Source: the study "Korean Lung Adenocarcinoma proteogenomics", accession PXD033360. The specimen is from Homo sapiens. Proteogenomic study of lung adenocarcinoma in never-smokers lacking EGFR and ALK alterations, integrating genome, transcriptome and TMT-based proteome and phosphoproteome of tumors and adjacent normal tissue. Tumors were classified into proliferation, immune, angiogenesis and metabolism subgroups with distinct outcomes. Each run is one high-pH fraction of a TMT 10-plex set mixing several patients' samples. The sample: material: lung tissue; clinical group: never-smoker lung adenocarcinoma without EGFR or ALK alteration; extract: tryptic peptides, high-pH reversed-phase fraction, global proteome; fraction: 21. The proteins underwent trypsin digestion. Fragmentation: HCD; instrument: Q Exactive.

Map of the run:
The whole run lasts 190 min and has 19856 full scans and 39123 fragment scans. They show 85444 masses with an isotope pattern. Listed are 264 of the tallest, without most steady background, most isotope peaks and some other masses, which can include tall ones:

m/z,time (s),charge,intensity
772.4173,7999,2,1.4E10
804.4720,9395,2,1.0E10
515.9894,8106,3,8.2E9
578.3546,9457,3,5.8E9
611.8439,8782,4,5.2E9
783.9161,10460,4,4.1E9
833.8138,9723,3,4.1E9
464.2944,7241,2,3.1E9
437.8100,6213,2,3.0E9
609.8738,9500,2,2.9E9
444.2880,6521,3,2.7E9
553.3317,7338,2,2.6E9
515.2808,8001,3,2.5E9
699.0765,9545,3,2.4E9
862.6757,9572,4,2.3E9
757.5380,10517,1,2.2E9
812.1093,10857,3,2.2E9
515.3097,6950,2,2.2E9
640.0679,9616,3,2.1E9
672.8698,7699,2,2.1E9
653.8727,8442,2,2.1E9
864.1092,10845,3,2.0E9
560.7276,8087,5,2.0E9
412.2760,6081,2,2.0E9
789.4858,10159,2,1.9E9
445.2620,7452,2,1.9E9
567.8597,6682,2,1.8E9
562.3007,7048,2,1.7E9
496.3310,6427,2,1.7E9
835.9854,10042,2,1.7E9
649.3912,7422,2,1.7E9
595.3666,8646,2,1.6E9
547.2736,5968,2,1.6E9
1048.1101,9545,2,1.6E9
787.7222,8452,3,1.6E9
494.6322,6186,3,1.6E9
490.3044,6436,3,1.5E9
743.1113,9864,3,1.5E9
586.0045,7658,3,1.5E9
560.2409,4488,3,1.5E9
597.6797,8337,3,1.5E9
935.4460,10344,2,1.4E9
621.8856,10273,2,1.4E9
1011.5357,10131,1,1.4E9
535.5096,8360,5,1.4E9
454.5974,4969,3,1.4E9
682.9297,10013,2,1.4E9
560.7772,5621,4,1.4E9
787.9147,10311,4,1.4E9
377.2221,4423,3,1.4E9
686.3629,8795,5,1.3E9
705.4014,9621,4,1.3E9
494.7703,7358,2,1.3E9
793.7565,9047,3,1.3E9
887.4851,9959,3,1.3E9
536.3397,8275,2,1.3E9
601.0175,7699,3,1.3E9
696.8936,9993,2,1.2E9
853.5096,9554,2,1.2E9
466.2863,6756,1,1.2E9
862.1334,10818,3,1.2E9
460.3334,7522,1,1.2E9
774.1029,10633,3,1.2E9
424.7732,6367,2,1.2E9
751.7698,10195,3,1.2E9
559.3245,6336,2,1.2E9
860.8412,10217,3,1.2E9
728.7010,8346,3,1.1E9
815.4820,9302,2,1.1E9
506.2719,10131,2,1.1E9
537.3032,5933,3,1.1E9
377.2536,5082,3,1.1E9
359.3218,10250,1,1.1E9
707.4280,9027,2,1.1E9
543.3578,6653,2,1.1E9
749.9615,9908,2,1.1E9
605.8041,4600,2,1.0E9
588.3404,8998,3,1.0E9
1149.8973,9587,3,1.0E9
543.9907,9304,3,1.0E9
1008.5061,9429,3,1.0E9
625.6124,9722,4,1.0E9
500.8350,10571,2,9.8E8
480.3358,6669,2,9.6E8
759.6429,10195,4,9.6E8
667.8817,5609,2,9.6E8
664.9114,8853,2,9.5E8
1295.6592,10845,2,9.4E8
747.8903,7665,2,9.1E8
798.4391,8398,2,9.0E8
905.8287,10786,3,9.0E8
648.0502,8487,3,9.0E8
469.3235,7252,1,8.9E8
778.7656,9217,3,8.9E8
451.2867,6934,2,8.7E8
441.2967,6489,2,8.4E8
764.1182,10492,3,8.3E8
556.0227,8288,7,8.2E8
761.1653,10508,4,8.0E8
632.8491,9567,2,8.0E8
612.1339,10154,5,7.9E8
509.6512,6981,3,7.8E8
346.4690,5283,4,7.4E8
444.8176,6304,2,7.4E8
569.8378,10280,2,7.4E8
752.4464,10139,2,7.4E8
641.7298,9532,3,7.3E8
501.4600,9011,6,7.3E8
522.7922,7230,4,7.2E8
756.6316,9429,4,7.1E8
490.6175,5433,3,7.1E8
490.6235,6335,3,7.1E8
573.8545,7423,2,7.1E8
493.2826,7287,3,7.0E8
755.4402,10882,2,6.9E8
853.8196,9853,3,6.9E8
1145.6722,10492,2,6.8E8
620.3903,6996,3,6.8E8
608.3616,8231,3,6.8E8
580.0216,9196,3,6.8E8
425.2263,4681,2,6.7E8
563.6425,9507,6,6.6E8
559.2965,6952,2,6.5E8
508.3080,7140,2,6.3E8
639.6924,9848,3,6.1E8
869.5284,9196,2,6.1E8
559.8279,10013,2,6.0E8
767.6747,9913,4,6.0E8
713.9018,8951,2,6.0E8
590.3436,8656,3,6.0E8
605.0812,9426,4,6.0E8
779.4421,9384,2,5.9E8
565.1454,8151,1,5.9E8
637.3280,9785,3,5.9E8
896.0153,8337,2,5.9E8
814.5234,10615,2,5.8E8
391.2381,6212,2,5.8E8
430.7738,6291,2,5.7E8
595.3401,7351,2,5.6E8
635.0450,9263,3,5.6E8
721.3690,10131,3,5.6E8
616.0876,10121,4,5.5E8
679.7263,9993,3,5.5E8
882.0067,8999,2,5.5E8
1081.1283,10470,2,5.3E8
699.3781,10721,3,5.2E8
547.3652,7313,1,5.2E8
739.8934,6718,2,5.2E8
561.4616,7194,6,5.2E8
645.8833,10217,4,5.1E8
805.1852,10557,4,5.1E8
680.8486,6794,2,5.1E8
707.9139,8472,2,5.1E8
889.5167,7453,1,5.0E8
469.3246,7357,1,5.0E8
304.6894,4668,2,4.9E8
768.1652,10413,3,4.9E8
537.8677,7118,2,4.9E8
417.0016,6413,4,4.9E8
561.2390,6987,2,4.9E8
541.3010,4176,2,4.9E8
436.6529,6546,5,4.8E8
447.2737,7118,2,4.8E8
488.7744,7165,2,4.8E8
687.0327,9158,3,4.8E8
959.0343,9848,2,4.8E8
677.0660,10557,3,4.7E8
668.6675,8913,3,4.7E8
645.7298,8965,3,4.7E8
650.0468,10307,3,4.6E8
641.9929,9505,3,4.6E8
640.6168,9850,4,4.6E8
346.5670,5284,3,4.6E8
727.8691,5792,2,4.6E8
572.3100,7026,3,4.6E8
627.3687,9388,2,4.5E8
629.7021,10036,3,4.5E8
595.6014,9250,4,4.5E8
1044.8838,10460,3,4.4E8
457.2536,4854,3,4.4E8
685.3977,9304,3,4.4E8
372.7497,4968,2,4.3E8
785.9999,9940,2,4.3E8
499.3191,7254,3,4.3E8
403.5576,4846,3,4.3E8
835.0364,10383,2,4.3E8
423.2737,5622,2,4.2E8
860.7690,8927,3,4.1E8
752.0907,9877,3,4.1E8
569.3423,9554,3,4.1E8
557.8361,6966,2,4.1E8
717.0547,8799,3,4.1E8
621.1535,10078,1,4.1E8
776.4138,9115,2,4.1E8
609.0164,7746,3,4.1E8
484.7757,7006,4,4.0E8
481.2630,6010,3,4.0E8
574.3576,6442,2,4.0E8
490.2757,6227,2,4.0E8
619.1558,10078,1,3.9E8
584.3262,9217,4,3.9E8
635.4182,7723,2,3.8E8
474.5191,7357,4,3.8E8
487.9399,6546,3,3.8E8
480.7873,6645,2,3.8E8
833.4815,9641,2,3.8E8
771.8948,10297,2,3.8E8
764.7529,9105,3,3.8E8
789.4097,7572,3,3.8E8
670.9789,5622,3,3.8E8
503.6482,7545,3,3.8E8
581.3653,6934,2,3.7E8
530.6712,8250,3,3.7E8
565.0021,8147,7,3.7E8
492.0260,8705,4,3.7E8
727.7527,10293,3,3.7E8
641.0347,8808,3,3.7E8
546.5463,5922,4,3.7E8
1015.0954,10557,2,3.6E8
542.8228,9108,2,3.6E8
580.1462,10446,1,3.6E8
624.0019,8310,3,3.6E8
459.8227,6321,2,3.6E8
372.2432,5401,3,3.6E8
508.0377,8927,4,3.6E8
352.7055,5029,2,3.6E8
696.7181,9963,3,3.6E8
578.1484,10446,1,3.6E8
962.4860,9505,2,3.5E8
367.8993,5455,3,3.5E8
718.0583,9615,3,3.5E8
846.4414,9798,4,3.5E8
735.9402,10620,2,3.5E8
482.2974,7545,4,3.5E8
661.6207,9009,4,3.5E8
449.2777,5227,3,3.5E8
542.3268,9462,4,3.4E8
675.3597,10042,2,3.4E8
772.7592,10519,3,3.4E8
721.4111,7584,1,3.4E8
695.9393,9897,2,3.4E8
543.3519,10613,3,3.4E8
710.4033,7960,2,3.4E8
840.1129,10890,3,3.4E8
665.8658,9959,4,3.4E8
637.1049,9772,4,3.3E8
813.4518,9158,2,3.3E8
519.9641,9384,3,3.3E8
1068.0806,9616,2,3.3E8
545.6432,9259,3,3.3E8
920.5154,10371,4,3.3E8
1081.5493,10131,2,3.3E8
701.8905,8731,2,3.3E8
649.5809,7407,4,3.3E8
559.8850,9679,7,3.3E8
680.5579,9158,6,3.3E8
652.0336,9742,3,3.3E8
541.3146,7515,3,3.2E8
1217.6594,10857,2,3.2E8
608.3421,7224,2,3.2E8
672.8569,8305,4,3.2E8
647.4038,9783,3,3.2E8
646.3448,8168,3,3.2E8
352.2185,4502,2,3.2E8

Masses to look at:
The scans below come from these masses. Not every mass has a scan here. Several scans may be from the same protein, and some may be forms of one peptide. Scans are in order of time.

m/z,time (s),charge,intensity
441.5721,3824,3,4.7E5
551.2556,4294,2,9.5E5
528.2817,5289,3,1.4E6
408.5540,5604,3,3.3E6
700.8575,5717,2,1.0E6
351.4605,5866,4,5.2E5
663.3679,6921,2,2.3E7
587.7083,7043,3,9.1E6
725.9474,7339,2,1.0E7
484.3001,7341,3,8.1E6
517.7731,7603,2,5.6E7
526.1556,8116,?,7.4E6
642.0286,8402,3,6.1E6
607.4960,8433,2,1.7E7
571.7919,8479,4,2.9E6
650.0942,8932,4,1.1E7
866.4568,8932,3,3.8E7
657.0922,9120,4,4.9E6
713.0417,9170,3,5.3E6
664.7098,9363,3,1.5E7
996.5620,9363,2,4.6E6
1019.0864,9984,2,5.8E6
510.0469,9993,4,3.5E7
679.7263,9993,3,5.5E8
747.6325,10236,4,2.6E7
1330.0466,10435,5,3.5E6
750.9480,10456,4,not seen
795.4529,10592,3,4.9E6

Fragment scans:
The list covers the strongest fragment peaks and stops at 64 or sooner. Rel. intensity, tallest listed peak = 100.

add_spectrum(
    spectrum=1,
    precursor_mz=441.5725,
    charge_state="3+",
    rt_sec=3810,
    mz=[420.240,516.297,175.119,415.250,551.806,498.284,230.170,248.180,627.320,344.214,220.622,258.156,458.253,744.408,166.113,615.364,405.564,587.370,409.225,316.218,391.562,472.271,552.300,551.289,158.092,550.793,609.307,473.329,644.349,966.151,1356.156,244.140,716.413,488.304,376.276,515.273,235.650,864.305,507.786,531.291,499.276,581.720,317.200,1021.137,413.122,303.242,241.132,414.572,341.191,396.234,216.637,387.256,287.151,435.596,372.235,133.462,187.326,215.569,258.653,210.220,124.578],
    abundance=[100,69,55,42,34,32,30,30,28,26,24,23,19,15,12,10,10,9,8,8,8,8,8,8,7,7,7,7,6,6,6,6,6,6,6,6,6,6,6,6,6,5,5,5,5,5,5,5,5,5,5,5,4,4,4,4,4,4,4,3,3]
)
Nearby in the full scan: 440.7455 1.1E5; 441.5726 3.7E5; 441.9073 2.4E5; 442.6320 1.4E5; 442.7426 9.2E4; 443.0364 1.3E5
ID: (tmt)-NATVEM(ox)TRR
Estimated confidence: 0.99
Fragment matches: 175.119 [y1+], 166.113 [y2++], 216.637 [y3++], 344.214 [b1+], 415.250 [b2+], 516.297 [b3+], 615.364 [b4+], 744.408 [b5+], 158.092 [y1-NH3+], 644.349 [y5-CH4SO+], 498.284 [b3-H2O+], 499.276 [b3-NH3+], 316.218 [a1+], 387.256 [a2+], 488.304 [a3+], 587.370 [a4+], 716.413 [a5+], 420.240 [precursor-CH4SO+++], 230.170 [cleaved tag]

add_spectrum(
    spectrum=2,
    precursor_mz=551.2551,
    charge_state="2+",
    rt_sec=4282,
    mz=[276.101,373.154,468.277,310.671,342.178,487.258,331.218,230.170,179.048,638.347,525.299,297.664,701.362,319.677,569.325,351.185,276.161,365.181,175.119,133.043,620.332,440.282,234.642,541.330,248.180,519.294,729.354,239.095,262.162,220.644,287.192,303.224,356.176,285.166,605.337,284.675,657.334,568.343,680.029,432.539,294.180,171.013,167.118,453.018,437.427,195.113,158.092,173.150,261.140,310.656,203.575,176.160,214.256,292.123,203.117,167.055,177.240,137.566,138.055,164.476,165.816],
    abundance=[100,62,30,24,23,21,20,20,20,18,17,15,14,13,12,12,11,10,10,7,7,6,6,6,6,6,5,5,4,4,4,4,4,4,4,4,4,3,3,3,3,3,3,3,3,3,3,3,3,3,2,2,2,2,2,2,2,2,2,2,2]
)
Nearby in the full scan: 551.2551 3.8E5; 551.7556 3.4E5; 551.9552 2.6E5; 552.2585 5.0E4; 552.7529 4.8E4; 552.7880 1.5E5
ID: (tmt)-THTC(cam)PPC(cam)
Estimated confidence: 0.98
Fragment matches: 179.048 [y1+], 276.101 [y2+], 373.154 [y3+], 331.218 [b1+], 468.277 [b2+], 569.325 [b3+], 729.354 [b4+], 365.181 [b4++], 356.176 [b4-H2O++], 303.224 [a1+], 440.282 [a2+], 541.330 [a3+], 701.362 [a4+], 167.118 [PP-CO internal], 195.113 [PP internal], 133.043 [Imm-C(cam)], 230.170 [cleaved tag]

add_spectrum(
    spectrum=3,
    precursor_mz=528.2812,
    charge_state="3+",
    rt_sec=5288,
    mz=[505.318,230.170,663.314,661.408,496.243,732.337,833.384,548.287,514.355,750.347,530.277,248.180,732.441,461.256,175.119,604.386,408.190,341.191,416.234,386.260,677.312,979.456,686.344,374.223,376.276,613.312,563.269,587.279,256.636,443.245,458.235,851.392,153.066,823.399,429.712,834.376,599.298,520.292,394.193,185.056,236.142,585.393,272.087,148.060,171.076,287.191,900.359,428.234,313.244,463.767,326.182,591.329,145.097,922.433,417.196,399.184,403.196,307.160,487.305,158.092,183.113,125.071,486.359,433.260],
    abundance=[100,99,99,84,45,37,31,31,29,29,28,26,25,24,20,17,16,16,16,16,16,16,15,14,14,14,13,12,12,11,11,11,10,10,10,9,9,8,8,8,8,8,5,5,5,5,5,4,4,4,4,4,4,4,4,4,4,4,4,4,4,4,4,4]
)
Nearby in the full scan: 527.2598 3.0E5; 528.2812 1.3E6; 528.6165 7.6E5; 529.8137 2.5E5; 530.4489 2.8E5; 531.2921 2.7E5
ID: (tmt)-GSSSDSTAGVK(tmt)E
Estimated confidence: 0.99
Fragment matches: 148.060 [y1+], 505.318 [y2+], 604.386 [y3+], 661.408 [y4+], 732.441 [y5+], 287.191 [b1+], 374.223 [b2+], 461.256 [b3+], 548.287 [b4+], 663.314 [b5+], 750.347 [b6+], 851.392 [b7+], 922.433 [b8+], 979.456 [b9+], 487.305 [y2-H2O+], 443.245 [b3-H2O+], 530.277 [b4-H2O+], 732.337 [b6-H2O+], 833.384 [b7-H2O+], 433.260 [a3+], 520.292 [a4+], 823.399 [a7+], 514.355 [GVK(tmt) internal], 585.393 [AGVK(tmt) internal], 230.170 [cleaved tag]

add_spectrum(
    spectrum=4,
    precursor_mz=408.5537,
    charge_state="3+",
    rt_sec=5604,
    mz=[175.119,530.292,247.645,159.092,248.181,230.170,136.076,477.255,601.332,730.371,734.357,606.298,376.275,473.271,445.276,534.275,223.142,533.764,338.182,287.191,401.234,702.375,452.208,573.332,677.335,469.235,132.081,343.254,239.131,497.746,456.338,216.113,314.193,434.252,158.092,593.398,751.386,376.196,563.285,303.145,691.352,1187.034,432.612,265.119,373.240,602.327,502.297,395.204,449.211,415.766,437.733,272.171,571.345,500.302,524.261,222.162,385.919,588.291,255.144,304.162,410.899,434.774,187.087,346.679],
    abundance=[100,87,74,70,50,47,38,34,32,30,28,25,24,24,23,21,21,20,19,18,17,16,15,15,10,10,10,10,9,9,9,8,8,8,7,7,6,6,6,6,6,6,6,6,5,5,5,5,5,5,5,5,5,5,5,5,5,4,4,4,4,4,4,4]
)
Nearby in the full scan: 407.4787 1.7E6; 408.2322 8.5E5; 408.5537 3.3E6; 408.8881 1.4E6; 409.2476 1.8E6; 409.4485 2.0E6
ID: (tmt)-GWGAEYRR
Estimated confidence: 0.99
Fragment matches: 175.119 [y1+], 247.645 [y3++], 751.386 [y6+], 376.196 [y6++], 469.235 [y7++], 287.191 [b1+], 473.271 [b2+], 530.292 [b3+], 601.332 [b4+], 730.371 [b5+], 158.092 [y1-NH3+], 314.193 [y2-NH3+], 477.255 [y3-NH3+], 239.131 [y3-NH3++], 606.298 [y4-NH3+], 677.335 [y5-NH3+], 734.357 [y6-NH3+], 445.276 [a2+], 502.297 [a3+], 573.332 [a4+], 702.375 [a5+], 449.211 [EYR internal], 136.076 [Imm-Y], 159.092 [Imm-W], 230.170 [cleaved tag]

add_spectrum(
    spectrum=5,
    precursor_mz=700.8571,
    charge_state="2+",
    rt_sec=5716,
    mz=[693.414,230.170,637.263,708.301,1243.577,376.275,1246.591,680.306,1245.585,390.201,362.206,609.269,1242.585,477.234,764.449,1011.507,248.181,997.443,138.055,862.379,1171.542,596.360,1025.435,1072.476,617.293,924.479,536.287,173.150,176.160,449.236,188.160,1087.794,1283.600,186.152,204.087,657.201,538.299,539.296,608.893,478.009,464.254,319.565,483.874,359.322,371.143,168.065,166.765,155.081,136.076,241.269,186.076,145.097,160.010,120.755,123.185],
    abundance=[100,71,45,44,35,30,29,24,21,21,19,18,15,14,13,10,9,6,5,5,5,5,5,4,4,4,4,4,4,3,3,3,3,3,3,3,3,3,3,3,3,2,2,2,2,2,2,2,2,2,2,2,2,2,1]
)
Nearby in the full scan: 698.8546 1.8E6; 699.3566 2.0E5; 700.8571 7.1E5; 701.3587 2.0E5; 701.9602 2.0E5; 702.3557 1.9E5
ID: (tmt)-C(cam)SC(cam)APGYK(tmt)
Estimated confidence: 0.99
Fragment matches: 376.275 [y1+], 596.360 [y3+], 693.414 [y4+], 764.449 [y5+], 924.479 [y6+], 1011.507 [y7+], 390.201 [b1+], 477.234 [b2+], 637.263 [b3+], 708.301 [b4+], 862.379 [b6+], 1025.435 [b7+], 362.206 [a1+], 449.236 [a2+], 609.269 [a3+], 680.306 [a4+], 997.443 [a7+], 155.081 [PG internal], 136.076 [Imm-Y], 230.170 [cleaved tag]

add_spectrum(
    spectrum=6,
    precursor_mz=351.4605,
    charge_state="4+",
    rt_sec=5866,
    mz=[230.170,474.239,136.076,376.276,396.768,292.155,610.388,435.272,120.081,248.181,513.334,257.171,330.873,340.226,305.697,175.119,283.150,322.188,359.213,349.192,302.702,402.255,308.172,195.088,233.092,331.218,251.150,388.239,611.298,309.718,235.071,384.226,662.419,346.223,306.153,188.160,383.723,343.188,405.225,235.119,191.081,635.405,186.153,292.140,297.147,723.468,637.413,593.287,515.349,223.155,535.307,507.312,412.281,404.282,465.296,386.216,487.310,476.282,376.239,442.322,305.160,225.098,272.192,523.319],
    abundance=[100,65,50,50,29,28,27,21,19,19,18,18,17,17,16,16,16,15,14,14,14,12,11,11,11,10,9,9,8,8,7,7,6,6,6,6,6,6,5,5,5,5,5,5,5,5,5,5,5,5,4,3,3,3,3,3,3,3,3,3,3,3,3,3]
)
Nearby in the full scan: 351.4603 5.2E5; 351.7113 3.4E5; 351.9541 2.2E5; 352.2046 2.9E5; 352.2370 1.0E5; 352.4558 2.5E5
ID: (tmt)-EDHLFRK(tmt)
Estimated confidence: 0.99
Fragment matches: 376.276 [y1+], 340.226 [y3++], 396.768 [y4++], 465.296 [y5++], 359.213 [b1+], 474.239 [b2+], 611.298 [b3+], 306.153 [b3++], 343.188 [b6+++], 515.349 [y2-NH3+], 662.419 [y3-NH3+], 593.287 [b3-H2O+], 297.147 [b3-H2O++], 331.218 [a1+], 120.081 [Imm-F], 230.170 [cleaved tag]

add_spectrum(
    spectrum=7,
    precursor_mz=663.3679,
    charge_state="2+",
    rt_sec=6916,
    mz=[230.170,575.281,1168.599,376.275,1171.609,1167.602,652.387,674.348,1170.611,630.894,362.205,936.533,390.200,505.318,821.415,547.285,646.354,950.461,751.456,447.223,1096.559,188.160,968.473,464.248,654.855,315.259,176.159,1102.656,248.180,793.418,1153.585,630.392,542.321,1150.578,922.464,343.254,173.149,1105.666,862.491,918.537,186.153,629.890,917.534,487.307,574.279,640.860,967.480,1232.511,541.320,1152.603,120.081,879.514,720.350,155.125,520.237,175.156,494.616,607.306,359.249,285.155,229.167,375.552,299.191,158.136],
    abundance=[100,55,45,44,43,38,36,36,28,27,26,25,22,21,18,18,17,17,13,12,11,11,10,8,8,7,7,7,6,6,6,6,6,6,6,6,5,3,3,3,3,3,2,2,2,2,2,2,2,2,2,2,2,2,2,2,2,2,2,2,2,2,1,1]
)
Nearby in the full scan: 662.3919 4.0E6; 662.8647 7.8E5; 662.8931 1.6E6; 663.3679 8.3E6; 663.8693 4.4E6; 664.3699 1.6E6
ID: (tmt)-C(cam)GQVFEK(tmt)
Estimated confidence: 0.99
Fragment matches: 376.275 [y1+], 505.318 [y2+], 652.387 [y3+], 751.456 [y4+], 879.514 [y5+], 936.533 [y6+], 390.200 [b1+], 447.223 [b2+], 575.281 [b3+], 674.348 [b4+], 821.415 [b5+], 950.461 [b6+], 359.249 [y1-NH3+], 487.307 [y2-H2O+], 862.491 [y5-NH3+], 362.205 [a1+], 547.285 [a3+], 646.354 [a4+], 793.418 [a5+], 922.464 [a6+], 654.855 [precursor-NH3++], 285.155 [GQV internal], 120.081 [Imm-F], 230.170 [cleaved tag]

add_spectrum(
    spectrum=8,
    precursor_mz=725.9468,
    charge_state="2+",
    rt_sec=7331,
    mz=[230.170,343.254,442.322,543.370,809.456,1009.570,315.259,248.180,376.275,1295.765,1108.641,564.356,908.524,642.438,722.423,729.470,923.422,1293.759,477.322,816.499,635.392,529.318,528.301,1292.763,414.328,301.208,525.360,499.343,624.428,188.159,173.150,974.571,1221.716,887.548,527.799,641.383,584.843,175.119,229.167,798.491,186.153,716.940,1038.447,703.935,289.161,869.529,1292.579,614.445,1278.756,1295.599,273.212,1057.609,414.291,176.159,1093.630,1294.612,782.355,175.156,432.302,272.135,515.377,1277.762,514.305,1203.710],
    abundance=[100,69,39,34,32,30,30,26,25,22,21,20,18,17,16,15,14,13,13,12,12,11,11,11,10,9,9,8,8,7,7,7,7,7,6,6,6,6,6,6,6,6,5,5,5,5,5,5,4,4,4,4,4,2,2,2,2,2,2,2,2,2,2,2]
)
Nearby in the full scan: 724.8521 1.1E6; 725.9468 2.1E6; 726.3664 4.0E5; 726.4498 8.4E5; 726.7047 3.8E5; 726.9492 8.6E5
ID: (tmt)-LVTVSSASTK(tmt)
Estimated confidence: 0.99
Fragment matches: 376.275 [y1+], 477.322 [y2+], 564.356 [y3+], 635.392 [y4+], 722.423 [y5+], 809.456 [y6+], 908.524 [y7+], 1009.570 [y8+], 1108.641 [y9+], 343.254 [b1+], 442.322 [b2+], 543.370 [b3+], 642.438 [b4+], 729.470 [b5+], 816.499 [b6+], 974.571 [b8+], 525.360 [b3-H2O+], 624.428 [b4-H2O+], 798.491 [b6-H2O+], 869.529 [b7-H2O+], 1057.609 [b9-H2O+], 315.259 [a1+], 414.328 [a2+], 515.377 [a3+], 614.445 [a4+], 716.940 [precursor-H2O++], 230.170 [cleaved tag]

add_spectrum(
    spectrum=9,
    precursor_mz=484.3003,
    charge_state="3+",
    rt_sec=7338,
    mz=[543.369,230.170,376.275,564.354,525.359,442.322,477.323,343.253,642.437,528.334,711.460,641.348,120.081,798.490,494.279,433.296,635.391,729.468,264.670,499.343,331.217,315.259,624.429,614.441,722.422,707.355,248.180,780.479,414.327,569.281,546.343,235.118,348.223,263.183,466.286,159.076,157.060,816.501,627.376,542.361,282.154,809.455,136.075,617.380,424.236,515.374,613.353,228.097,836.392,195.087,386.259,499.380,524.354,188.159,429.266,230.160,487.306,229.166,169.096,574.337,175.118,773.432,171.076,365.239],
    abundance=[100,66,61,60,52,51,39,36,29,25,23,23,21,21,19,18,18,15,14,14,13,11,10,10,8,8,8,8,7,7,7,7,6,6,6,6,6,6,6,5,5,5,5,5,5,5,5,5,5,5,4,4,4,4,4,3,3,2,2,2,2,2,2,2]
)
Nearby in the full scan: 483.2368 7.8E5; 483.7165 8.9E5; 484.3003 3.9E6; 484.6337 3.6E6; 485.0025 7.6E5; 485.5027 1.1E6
Same neutral mass as scan 8, in a different charge state and at about the same time. Shared peaks include that scan's b5+, b6+, y1+, y2+, y3+, y4+, y5+ and y6+.
ID: (tmt)-LVTVSSASTK(tmt)
Estimated confidence: 0.99
Fragment matches: 376.275 [y1+], 477.323 [y2+], 564.354 [y3+], 635.391 [y4+], 722.422 [y5+], 809.455 [y6+], 343.253 [b1+], 442.322 [b2+], 543.369 [b3+], 642.437 [b4+], 729.468 [b5+], 816.501 [b6+], 230.160 [y2-H2O++], 546.343 [y3-H2O+], 617.380 [y4-H2O+], 525.359 [b3-H2O+], 624.429 [b4-H2O+], 711.460 [b5-H2O+], 798.490 [b6-H2O+], 315.259 [a1+], 414.327 [a2+], 515.374 [a3+], 614.441 [a4+], 159.076 [SA internal], 230.170 [cleaved tag]

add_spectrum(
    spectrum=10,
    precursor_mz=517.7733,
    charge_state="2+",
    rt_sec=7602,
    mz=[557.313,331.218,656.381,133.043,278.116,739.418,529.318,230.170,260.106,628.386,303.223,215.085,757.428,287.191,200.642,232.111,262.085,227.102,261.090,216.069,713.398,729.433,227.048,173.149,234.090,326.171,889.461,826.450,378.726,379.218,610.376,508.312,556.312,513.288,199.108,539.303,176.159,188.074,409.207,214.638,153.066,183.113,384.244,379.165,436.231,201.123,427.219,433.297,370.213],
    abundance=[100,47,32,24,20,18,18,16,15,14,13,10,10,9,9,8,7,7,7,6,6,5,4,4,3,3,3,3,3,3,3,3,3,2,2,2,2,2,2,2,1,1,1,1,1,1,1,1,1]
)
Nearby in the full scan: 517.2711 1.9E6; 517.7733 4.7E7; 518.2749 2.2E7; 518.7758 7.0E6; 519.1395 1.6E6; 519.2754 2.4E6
ID: (tmt)-TPEVTC(cam)V
Estimated confidence: 0.90
Fragment matches: 278.116 [y2+], 379.165 [y3+], 331.218 [b1+], 557.313 [b3+], 656.381 [b4+], 757.428 [b5+], 260.106 [y2-H2O+], 539.303 [b3-H2O+], 739.418 [b5-H2O+], 303.223 [a1+], 529.318 [a3+], 628.386 [a4+], 729.433 [a5+], 183.113 [VT-H2O internal], 199.108 [PE-CO internal], 201.123 [VT internal], 227.102 [PE internal], 234.090 [TC(cam)-CO internal], 262.085 [TC(cam) internal], 326.171 [PEV internal], 427.219 [PEVT internal], 133.043 [Imm-C(cam)], 230.170 [cleaved tag]

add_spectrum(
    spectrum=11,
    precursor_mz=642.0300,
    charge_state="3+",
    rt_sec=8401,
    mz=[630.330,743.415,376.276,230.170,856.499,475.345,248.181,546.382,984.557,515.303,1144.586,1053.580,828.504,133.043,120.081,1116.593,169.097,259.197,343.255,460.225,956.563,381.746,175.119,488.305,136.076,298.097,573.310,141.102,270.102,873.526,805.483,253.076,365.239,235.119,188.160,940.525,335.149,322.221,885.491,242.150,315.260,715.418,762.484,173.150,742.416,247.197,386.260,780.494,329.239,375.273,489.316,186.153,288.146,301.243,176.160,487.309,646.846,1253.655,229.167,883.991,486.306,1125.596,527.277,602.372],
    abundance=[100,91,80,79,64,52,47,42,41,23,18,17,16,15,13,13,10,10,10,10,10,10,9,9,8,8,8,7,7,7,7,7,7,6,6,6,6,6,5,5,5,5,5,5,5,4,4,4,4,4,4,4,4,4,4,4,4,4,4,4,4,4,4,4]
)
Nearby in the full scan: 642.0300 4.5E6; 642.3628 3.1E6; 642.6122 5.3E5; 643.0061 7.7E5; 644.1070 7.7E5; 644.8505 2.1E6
ID: (tmt)-LGDDLLQC(cam)HPAVK(tmt)
Estimated confidence: 0.99
Fragment matches: 376.276 [y1+], 475.345 [y2+], 546.382 [y3+], 322.221 [y4++], 780.494 [y5+], 940.525 [y6+], 343.255 [b1+], 515.303 [b3+], 630.330 [b4+], 743.415 [b5+], 856.499 [b6+], 984.557 [b7+], 1144.586 [b8+], 315.260 [a1+], 487.309 [a3+], 715.418 [a5+], 828.504 [a6+], 956.563 [a7+], 1116.593 [a8+], 141.102 [PA-CO internal], 169.097 [PA internal], 235.119 [HP internal], 242.150 [LQ internal], 270.102 [C(cam)H-CO internal], 298.097 [C(cam)H internal], 133.043 [Imm-C(cam)], 230.170 [cleaved tag]

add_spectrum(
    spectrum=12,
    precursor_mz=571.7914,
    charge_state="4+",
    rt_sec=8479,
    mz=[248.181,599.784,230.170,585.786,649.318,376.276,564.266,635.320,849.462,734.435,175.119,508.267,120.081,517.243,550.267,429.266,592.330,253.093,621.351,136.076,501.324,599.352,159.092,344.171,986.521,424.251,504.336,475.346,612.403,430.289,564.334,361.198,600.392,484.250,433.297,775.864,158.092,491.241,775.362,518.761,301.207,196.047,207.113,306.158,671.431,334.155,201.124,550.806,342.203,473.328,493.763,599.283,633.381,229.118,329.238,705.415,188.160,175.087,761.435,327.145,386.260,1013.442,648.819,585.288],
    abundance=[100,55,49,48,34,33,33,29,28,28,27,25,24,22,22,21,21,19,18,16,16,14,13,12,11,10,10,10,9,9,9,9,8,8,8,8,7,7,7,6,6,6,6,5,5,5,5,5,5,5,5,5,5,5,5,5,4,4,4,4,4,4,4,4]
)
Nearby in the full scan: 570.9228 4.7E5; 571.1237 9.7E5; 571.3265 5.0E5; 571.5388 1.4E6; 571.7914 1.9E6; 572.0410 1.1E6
ID: not identified

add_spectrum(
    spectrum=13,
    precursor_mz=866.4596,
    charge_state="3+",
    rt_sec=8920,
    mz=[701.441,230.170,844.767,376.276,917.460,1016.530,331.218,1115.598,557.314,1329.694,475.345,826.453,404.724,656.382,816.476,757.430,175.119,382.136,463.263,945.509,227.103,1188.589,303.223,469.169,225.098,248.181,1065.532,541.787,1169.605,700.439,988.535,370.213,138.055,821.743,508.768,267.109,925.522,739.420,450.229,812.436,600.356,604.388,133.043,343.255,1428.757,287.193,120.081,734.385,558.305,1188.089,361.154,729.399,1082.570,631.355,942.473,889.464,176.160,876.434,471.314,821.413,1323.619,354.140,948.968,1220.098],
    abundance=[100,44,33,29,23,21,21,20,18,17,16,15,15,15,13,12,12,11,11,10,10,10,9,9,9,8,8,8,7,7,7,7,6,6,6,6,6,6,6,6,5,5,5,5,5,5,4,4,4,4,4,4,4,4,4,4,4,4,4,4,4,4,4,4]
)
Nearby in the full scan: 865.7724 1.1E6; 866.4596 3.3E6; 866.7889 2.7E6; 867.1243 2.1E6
Against scan 10, this peptide measures about 1562.82 Da heavier. Shared peaks include scan 10's b1+, b3+, b4+ and b5+.
ID: (tmt)-TPEVTC(cam)VVVDVSHEDPEVK(tmt)
Estimated confidence: 0.99
Fragment matches: 376.276 [y1+], 475.345 [y2+], 604.388 [y3+], 701.441 [y4+], 945.509 [y6+], 1082.570 [y7+], 541.787 [y7++], 1169.605 [y8+], 331.218 [b1+], 557.314 [b3+], 656.382 [b4+], 757.430 [b5+], 917.460 [b6+], 1016.530 [b7+], 1115.598 [b8+], 1329.694 [b10+], 1428.757 [b11+], 948.968 [b15++], 739.420 [b5-H2O+], 303.223 [a1+], 889.464 [a6+], 988.535 [a7+], 225.098 [SH internal], 227.103 [PE internal], 267.109 [HE internal], 354.140 [SHE internal], 361.154 [VTC(cam) internal], 382.136 [HED internal], 469.169 [SHED internal], 133.043 [Imm-C(cam)], 230.170 [cleaved tag]

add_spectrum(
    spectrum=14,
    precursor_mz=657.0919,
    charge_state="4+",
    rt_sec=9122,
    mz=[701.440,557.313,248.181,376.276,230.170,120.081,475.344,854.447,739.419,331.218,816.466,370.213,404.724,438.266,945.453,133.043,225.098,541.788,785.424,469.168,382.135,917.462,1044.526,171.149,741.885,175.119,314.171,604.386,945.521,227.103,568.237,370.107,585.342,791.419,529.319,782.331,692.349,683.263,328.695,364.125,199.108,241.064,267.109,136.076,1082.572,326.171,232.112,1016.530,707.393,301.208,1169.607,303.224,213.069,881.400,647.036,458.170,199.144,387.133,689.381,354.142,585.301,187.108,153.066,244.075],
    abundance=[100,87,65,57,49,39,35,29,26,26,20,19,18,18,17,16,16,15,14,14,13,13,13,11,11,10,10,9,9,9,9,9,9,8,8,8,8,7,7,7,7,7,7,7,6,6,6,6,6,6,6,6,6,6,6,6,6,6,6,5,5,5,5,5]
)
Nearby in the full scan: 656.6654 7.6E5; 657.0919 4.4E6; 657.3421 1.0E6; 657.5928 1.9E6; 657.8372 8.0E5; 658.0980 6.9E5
Relative to scan 13, the neutral mass is about 27.98 Da heavier. The peaks in common include scan 13's b3+, y1+, y2+, y3+, y4+, y7+, y7++ and y8+. Moved by the same mass: that scan's b5+ to 785.424, b6+ to 945.453, b7+ to 1044.526.
ID: (tmt)-TPEVT(fo)C(cam)VVVDVSHEDPEVK(tmt)
Estimated confidence: 0.90
Fragment matches: 376.276 [y1+], 475.344 [y2+], 604.386 [y3+], 701.440 [y4+], 816.466 [y5+], 1082.572 [y7+], 541.788 [y7++], 1169.607 [y8+], 585.301 [y8++], 692.349 [y10++], 741.885 [y11++], 791.419 [y12++], 331.218 [b1+], 557.313 [b3+], 785.424 [b5+], 945.453 [b6+], 1044.526 [b7+], 303.224 [a1+], 529.319 [a3+], 917.462 [a6+], 1016.530 [a7+], 171.149 [VV-CO internal], 187.108 [VS internal], 199.108 [PE-CO internal], 199.144 [VV internal], 225.098 [SH internal], 227.103 [PE internal], 267.109 [HE internal], 314.171 [VVD internal], 326.171 [PEV internal], 354.142 [SHE internal], 364.125 [HED-H2O internal], 382.135 [HED internal], 469.168 [SHED internal], 133.043 [Imm-C(cam)], 230.170 [cleaved tag]

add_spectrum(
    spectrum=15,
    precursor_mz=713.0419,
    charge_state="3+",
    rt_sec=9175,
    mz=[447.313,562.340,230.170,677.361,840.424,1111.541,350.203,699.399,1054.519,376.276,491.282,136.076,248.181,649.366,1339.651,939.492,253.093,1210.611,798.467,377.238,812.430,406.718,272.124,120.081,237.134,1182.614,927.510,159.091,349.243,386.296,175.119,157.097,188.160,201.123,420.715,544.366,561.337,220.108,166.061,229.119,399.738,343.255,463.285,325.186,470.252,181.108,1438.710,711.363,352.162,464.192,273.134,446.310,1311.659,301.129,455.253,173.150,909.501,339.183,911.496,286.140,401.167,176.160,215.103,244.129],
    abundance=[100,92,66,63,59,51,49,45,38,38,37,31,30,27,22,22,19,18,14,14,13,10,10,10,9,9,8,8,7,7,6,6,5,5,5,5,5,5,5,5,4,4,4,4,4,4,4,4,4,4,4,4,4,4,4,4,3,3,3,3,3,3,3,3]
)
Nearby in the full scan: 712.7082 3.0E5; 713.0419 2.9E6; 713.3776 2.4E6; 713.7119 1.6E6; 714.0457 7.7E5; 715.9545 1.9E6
ID: (tmt)-FNWYVDGVEVHN(deam)AK(tmt)
Estimated confidence: 0.99
Fragment matches: 376.276 [y1+], 447.313 [y2+], 562.340 [y3+], 699.399 [y4+], 350.203 [y4++], 798.467 [y5+], 399.738 [y5++], 927.510 [y6+], 377.238 [b1+], 491.282 [b2+], 677.361 [b3+], 840.424 [b4+], 939.492 [b5+], 1054.519 [b6+], 1111.541 [b7+], 1210.611 [b8+], 1339.651 [b9+], 1438.710 [b10+], 909.501 [y6-H2O+], 455.253 [y6-H2O++], 349.243 [a1+], 463.285 [a2+], 649.366 [a3+], 812.430 [a4+], 911.496 [a5+], 1182.614 [a8+], 1311.659 [a9+], 157.097 [GV internal], 201.123 [VE-CO internal], 215.103 [VD internal], 229.119 [VE internal], 237.134 [VH internal], 253.093 [HN(deam) internal], 272.124 [VDG internal], 273.134 [NW-CO internal], 286.140 [GVE internal], 301.129 [NW internal], 352.162 [VHN(deam) internal], 401.167 [DGVE internal], 464.192 [NWY internal], 120.081 [Imm-F], 136.076 [Imm-Y], 159.091 [Imm-W], 230.170 [cleaved tag]

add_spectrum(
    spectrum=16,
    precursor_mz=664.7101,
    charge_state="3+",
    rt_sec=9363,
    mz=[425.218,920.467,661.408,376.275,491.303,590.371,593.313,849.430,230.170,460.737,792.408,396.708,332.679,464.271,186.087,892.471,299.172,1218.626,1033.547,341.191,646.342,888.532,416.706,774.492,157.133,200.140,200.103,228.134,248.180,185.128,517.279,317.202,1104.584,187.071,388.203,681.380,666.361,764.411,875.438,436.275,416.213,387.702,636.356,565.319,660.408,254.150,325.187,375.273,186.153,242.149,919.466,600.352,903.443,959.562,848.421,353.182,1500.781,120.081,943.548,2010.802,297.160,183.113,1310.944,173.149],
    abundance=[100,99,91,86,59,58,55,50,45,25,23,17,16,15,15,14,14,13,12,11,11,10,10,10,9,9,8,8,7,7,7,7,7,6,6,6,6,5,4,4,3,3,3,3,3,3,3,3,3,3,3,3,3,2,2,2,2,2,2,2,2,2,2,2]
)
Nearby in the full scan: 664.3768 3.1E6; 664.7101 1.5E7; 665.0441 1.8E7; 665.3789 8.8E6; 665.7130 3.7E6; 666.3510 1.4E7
ID: (tmt)-SFEAQGALANIAVDK(tmt)
Estimated confidence: 0.99
Fragment matches: 376.275 [y1+], 491.303 [y2+], 590.371 [y3+], 661.408 [y4+], 774.492 [y5+], 888.532 [y6+], 317.202 [b1+], 464.271 [b2+], 593.313 [b3+], 792.408 [b5+], 849.430 [b6+], 920.467 [b7+], 1033.547 [b8+], 1104.584 [b9+], 1218.626 [b10+], 646.342 [b4-H2O+], 903.443 [b7-NH3+], 436.275 [a2+], 565.319 [a3+], 764.411 [a5+], 892.471 [a7+], 157.133 [AL-CO internal], 185.128 [AL internal], 186.087 [QG internal], 200.103 [AQ internal], 200.140 [NI-CO internal], 228.134 [NI internal], 242.149 [GAL internal], 299.172 [LAN internal], 120.081 [Imm-F], 230.170 [cleaved tag]

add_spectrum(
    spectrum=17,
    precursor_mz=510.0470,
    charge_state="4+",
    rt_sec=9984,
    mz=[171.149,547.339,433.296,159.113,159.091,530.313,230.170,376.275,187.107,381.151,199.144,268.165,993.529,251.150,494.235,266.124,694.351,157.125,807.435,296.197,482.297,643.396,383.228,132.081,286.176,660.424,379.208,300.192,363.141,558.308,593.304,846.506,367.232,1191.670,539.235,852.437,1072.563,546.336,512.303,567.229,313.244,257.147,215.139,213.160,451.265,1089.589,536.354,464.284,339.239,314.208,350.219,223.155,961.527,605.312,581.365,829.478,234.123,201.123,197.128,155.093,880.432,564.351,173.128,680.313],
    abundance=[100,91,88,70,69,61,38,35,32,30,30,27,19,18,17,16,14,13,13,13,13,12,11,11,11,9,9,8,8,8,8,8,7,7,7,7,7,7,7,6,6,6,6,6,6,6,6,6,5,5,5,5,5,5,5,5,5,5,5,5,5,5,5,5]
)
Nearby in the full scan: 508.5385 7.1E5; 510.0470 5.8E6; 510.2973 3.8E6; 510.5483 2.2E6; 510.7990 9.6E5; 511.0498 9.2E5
ID: VVSVLTVLHQDWLNGK(tmt)
Estimated confidence: 0.99
Fragment matches: 376.275 [y1+], 433.296 [y2+], 547.339 [y3+], 660.424 [y4+], 846.506 [y5+], 961.527 [y6+], 1089.589 [y7+], 199.144 [b2+], 286.176 [b3+], 1191.670 [b11+], 530.313 [y3-NH3+], 643.396 [y4-NH3+], 829.478 [y5-NH3+], 1072.563 [y7-NH3+], 605.312 [y8-NH3++], 268.165 [b3-H2O+], 367.232 [b4-H2O+], 581.365 [b6-H2O+], 171.149 [a2+], 159.113 [VS-CO internal], 173.128 [TV-CO internal], 187.107 [VS internal], 197.128 [LT-H2O internal], 201.123 [TV internal], 213.160 [VL internal], 215.139 [LT internal], 223.155 [LH-CO internal], 251.150 [LH internal], 266.124 [HQ internal], 296.197 [VLT-H2O internal], 300.192 [SVL internal], 314.208 [VLT internal], 350.219 [VLH internal], 379.208 [LHQ internal], 381.151 [HQD internal], 451.265 [TVLH internal], 494.235 [LHQD internal], 567.229 [HQDW internal], 159.091 [Imm-W], 230.170 [cleaved tag]

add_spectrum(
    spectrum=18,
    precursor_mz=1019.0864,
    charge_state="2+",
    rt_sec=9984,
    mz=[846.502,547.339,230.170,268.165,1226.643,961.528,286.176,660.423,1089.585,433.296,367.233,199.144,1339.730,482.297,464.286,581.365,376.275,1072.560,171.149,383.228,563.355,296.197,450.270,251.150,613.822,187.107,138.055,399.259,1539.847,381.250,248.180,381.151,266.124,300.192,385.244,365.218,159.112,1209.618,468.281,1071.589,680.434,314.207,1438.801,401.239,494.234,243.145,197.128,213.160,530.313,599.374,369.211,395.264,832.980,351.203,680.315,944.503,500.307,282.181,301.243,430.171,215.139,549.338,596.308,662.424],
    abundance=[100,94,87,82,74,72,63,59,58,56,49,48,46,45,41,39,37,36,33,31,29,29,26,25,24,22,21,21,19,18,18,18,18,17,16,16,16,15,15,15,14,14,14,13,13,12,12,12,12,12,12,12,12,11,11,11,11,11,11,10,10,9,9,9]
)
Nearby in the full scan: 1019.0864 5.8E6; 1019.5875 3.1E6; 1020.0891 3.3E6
Same neutral mass as scan 17, at another charge and at about the same time. The peaks in common include scan 17's b3+, y1+, y2+, y3+, y4+, y5+, y6+ and y7+.
ID: VVSVLTVLHQDWLNGK(tmt)
Estimated confidence: 0.99
Fragment matches: 376.275 [y1+], 433.296 [y2+], 547.339 [y3+], 660.423 [y4+], 846.502 [y5+], 961.528 [y6+], 1089.585 [y7+], 1226.643 [y8+], 613.822 [y8++], 1339.730 [y9+], 1438.801 [y10+], 1539.847 [y11+], 199.144 [b2+], 286.176 [b3+], 385.244 [b4+], 599.374 [b6+], 530.313 [y3-NH3+], 944.503 [y6-NH3+], 1072.560 [y7-NH3+], 1209.618 [y8-NH3+], 268.165 [b3-H2O+], 367.233 [b4-H2O+], 581.365 [b6-H2O+], 680.434 [b7-H2O+], 171.149 [a2+], 159.112 [VS-CO internal], 187.107 [VS internal], 197.128 [LT-H2O internal], 213.160 [VL internal], 215.139 [LT internal], 251.150 [LH internal], 266.124 [HQ internal], 282.181 [SVL-H2O internal], 296.197 [VLT-H2O internal], 300.192 [SVL internal], 314.207 [VLT internal], 381.151 [HQD internal], 399.259 [VSVL internal], 401.239 [SVLT internal], 430.171 [QDW internal], 494.234 [LHQD internal], 230.170 [cleaved tag]

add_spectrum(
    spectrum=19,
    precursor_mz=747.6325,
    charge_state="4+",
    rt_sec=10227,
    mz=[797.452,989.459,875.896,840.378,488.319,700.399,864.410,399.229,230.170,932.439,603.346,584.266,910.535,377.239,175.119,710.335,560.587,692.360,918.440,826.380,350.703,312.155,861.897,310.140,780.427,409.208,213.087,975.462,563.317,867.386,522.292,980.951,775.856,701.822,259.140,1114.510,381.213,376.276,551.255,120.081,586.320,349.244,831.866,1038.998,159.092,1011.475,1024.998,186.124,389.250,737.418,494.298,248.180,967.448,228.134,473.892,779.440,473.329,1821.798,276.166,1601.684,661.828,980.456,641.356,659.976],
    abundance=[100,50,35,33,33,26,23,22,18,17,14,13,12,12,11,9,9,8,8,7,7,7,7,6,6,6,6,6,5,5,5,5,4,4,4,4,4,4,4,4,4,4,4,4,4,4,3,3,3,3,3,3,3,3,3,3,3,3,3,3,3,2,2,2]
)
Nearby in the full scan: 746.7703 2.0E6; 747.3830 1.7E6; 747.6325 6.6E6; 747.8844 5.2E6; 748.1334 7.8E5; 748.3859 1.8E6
ID: (tmt)-FWEGDFHRDMEALNVLPPDVLTR via the M+1 peak
Estimated confidence: 0.99
Fragment matches: 175.119 [y1+], 276.166 [y2+], 389.250 [y3+], 488.319 [y4+], 603.346 [y5+], 700.399 [y6+], 350.703 [y6++], 797.452 [y7+], 399.229 [y7++], 910.535 [y8+], 377.239 [b1+], 563.317 [b2+], 692.360 [b3+], 864.410 [b5+], 1011.475 [b6+], 710.335 [b9++], 473.892 [b9+++], 775.856 [b10++], 840.378 [b11++], 560.587 [b11+++], 875.896 [b12++], 584.266 [b12+++], 932.439 [b13++], 989.459 [b14++], 659.976 [b14+++], 1038.998 [b15++], 259.140 [y2-NH3+], 186.124 [y3-H2O++], 586.320 [y5-NH3+], 779.440 [y7-H2O+], 780.427 [y7-NH3+], 701.822 [b9-NH3++], 831.866 [b11-NH3++], 867.386 [b12-NH3++], 980.456 [b14-H2O++], 980.951 [b14-NH3++], 349.244 [a1+], 213.087 [PD internal], 228.134 [LN internal], 310.140 [PPD internal], 312.155 [PDV internal], 409.208 [PPDV internal], 522.292 [PPDVL internal], 120.081 [Imm-F], 159.092 [Imm-W], 230.170 [cleaved tag]

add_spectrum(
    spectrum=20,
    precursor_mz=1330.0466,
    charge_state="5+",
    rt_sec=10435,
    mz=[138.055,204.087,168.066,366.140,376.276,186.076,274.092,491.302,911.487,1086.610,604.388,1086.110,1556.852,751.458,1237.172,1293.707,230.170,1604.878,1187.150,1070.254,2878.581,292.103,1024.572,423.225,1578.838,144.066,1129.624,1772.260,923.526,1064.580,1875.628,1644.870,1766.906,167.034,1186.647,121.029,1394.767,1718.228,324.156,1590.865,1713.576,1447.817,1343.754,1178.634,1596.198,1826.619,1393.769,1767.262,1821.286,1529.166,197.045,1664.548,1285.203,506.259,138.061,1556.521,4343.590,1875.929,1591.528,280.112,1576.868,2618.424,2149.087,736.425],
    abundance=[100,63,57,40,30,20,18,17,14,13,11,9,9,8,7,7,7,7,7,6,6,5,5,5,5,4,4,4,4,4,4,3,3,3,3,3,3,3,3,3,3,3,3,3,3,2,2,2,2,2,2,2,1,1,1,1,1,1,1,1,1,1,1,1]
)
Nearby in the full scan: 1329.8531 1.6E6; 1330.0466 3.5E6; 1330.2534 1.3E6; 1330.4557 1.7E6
ID: (tmt)-RSNYTPITNVPPEVTVLTNSPVELREPNVLIC(cam)FIDK(tmt), glycosylated (about 2061 Da of glycan, composition uncertain), taking the precursor as the M+2 isotope peak
Estimated confidence: 0.90
Fragment matches: 376.276 [y1+], 491.302 [y2+], 604.388 [y3+], 751.458 [y4+], 911.487 [y5+], 1024.572 [y6+], 1447.817 [y10+], 1576.868 [y11+], 923.526 [y13++], 1086.110 [y16++], 1129.624 [y17++], 1186.647 [y18++], 1237.172 [y19++], 1293.707 [y20++], 1393.769 [y22++], 1604.878 [y26++], 1070.254 [y26+++], 1285.203 [y20-NH3++], 138.055 [ox HexNAc fragment], 144.066 [ox HexNAc fragment], 168.066 [ox HexNAc-2H2O], 186.076 [ox HexNAc-H2O], 204.087 [ox HexNAc], 366.140 [ox HexHexNAc], 1596.198 [Y1+++], 1644.870 [Y1+Fuc+++], 324.156 [PPE internal], 423.225 [VPPE internal], 230.170 [cleaved tag], 1086.610 [y16++ 13C], 1187.150 [y18++ 13C]

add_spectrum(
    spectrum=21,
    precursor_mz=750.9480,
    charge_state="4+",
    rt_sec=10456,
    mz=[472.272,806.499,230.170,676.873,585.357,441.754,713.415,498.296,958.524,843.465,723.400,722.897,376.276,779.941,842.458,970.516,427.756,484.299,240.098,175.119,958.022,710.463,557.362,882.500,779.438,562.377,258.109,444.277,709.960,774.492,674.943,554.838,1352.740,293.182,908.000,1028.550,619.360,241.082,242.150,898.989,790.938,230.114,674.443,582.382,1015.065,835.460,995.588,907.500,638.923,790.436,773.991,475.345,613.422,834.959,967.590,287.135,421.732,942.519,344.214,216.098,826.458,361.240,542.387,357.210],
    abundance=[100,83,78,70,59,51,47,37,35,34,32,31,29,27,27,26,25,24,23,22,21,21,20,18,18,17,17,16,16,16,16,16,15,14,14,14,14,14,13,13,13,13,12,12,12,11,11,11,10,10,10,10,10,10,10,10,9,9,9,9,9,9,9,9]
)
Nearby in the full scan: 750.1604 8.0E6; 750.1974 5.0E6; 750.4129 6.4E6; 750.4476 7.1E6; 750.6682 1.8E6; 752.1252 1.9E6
ID: (tmt)-RPEAAQLLEDVQAALK(tmt)PFSVK(tmt) via the M+3 peak
Estimated confidence: 0.95
Fragment matches: 376.276 [y1+], 475.345 [y2+], 562.377 [y3+], 806.499 [y5+], 582.382 [y6++], 638.923 [y7++], 674.443 [y8++], 709.960 [y9++], 773.991 [y10++], 882.500 [b6+], 441.754 [b6++], 995.588 [b7+], 498.296 [b7++], 554.838 [b8++], 619.360 [b9++], 1352.740 [b10+], 676.873 [b10++], 790.436 [b12++], 967.590 [a7+], 542.387 [ALK(tmt) internal], 613.422 [AALK(tmt) internal], 230.170 [cleaved tag], 674.943 [y8++ 13C], 710.463 [y9++ 13C], 774.492 [y10++ 13C], 790.938 [b12++ 13C]

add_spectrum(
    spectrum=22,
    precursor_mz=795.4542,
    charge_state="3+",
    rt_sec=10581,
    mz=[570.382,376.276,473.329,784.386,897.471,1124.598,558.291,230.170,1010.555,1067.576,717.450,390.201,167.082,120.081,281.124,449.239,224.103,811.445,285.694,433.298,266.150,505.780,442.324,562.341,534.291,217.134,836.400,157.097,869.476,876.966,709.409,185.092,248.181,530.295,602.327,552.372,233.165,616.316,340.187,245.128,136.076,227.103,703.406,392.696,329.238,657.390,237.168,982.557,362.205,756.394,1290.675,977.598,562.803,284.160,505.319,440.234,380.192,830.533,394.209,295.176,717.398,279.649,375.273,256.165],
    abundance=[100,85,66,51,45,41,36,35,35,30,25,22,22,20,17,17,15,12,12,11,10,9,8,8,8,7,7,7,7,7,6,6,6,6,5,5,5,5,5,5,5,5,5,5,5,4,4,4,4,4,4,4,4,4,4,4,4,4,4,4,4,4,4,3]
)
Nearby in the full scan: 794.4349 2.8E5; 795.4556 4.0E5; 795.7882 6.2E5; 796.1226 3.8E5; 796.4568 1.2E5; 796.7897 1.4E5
ID: (tmt)-C(cam)PAPELLGGPSVFLFPPK(tmt)
Estimated confidence: 0.99
Fragment matches: 376.276 [y1+], 473.329 [y2+], 237.168 [y2++], 570.382 [y3+], 285.694 [y3++], 717.450 [y4+], 830.533 [y5+], 977.598 [y6+], 390.201 [b1+], 558.291 [b3+], 784.386 [b5+], 897.471 [b6+], 1010.555 [b7+], 1067.576 [b8+], 1124.598 [b9+], 552.372 [y3-H2O+], 1290.675 [b11-H2O+], 362.205 [a1+], 530.295 [a3+], 756.394 [a5+], 869.476 [a6+], 982.557 [a7+], 157.097 [PS-CO internal], 167.082 [PS-H2O internal], 185.092 [PS internal], 217.134 [FP-CO internal], 227.103 [PE internal], 245.128 [FP internal], 266.150 [PAP internal], 284.160 [PSV internal], 340.187 [PEL internal], 120.081 [Imm-F], 230.170 [cleaved tag]

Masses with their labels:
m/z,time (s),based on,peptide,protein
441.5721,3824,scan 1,(tmt)-NATVEM(ox)TRR,SMAD2
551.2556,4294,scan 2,(tmt)-THTC(cam)PPC(cam),Immunoglobulin gamma-1 heavy chain (P0DOX5) (or a close relative)
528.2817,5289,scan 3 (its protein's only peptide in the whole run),(tmt)-GSSSDSTAGVK(tmt)E,SETD3 (rests on one peptide)
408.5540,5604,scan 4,(tmt)-GWGAEYRR,SMAD2 (or a close relative)
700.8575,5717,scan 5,(tmt)-C(cam)SC(cam)APGYK(tmt),PROC
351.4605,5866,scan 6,(tmt)-EDHLFRK(tmt),HLA-DRA
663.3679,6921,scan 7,(tmt)-C(cam)GQVFEK(tmt),RPL18A
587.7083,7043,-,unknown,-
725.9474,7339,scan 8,(tmt)-LVTVSSASTK(tmt),Immunoglobulin gamma-1 heavy chain (P0DOX5)
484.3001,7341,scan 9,(tmt)-LVTVSSASTK(tmt),Immunoglobulin gamma-1 heavy chain (P0DOX5)
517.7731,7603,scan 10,(tmt)-TPEVTC(cam)V,Immunoglobulin gamma-1 heavy chain (P0DOX5) (or a close relative)
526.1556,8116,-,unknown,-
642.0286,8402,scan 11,(tmt)-LGDDLLQC(cam)HPAVK(tmt),PROC
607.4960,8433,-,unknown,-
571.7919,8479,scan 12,unknown,-
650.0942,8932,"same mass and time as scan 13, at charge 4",(tmt)-TPEVTC(cam)VVVDVSHEDPEVK(tmt),Immunoglobulin gamma-1 heavy chain (P0DOX5) (or a close relative)
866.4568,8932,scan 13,(tmt)-TPEVTC(cam)VVVDVSHEDPEVK(tmt),Immunoglobulin gamma-1 heavy chain (P0DOX5) (or a close relative)
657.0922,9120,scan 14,(tmt)-TPEVT(fo)C(cam)VVVDVSHEDPEVK(tmt),Immunoglobulin gamma-1 heavy chain (P0DOX5) (or a close relative)
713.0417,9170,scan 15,(tmt)-FNWYVDGVEVHN(deam)AK(tmt),Immunoglobulin gamma-1 heavy chain (P0DOX5) (or a close relative)
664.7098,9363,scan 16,(tmt)-SFEAQGALANIAVDK(tmt),HLA-DRA
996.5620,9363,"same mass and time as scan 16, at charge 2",(tmt)-SFEAQGALANIAVDK(tmt),HLA-DRA
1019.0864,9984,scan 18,VVSVLTVLHQDWLNGK(tmt),Immunoglobulin gamma-1 heavy chain (P0DOX5) (or a close relative)
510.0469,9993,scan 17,VVSVLTVLHQDWLNGK(tmt),Immunoglobulin gamma-1 heavy chain (P0DOX5) (or a close relative)
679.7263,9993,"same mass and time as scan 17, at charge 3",VVSVLTVLHQDWLNGK(tmt),Immunoglobulin gamma-1 heavy chain (P0DOX5) (or a close relative)
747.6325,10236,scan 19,(tmt)-FWEGDFHRDMEALNVLPPDVLTR via the M+1 peak,CARS1
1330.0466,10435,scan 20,"(tmt)-RSNYTPITNVPPEVTVLTNSPVELREPNVLIC(cam)FIDK(tmt) carrying about 2061 Da of N-glycan of unsettled composition, taking the precursor as the M+2 isotope peak",HLA-DRA
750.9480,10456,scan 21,(tmt)-RPEAAQLLEDVQAALK(tmt)PFSVK(tmt) via the M+3 peak,CARS1
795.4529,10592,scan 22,(tmt)-C(cam)PAPELLGGPSVFLFPPK(tmt),Immunoglobulin gamma-1 heavy chain (P0DOX5) (or a close relative)

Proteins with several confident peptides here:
- Scans 1 and 4: 2 peptides of Mothers against decapentaplegic homolog 2 (SMAD2, Q15796). These scans cover residues 322-330 and 421-428 of its 467 residues. 1 of the peptides could also come from a close relative.
- Scans 2, 8, 9, 10, 13, 14, 15, 17, 18 and 22: 7 peptides of Immunoglobulin gamma-1 heavy chain (P0DOX5). These scans cover residues 114-123, 225-248, 258-290 and 304-319 of its 449 residues. 6 of the peptides could also come from a close relative.
- Scans 5 and 11: 2 peptides of Vitamin K-dependent protein C (PROC, P04070). These scans cover residues 160-180 of its 461 residues.
- Scans 6, 16 and 20: 3 peptides of HLA class II histocompatibility antigen, DR alpha chain (HLA-DRA, P01903). These scans cover residues 78-92, 101-136 and 166-172 of its 254 residues.
- Scans 19 and 21: 2 peptides of Cysteine--tRNA ligase, cytoplasmic (CARS1, P49589). These scans cover residues 119-139 and 218-240 of its 748 residues.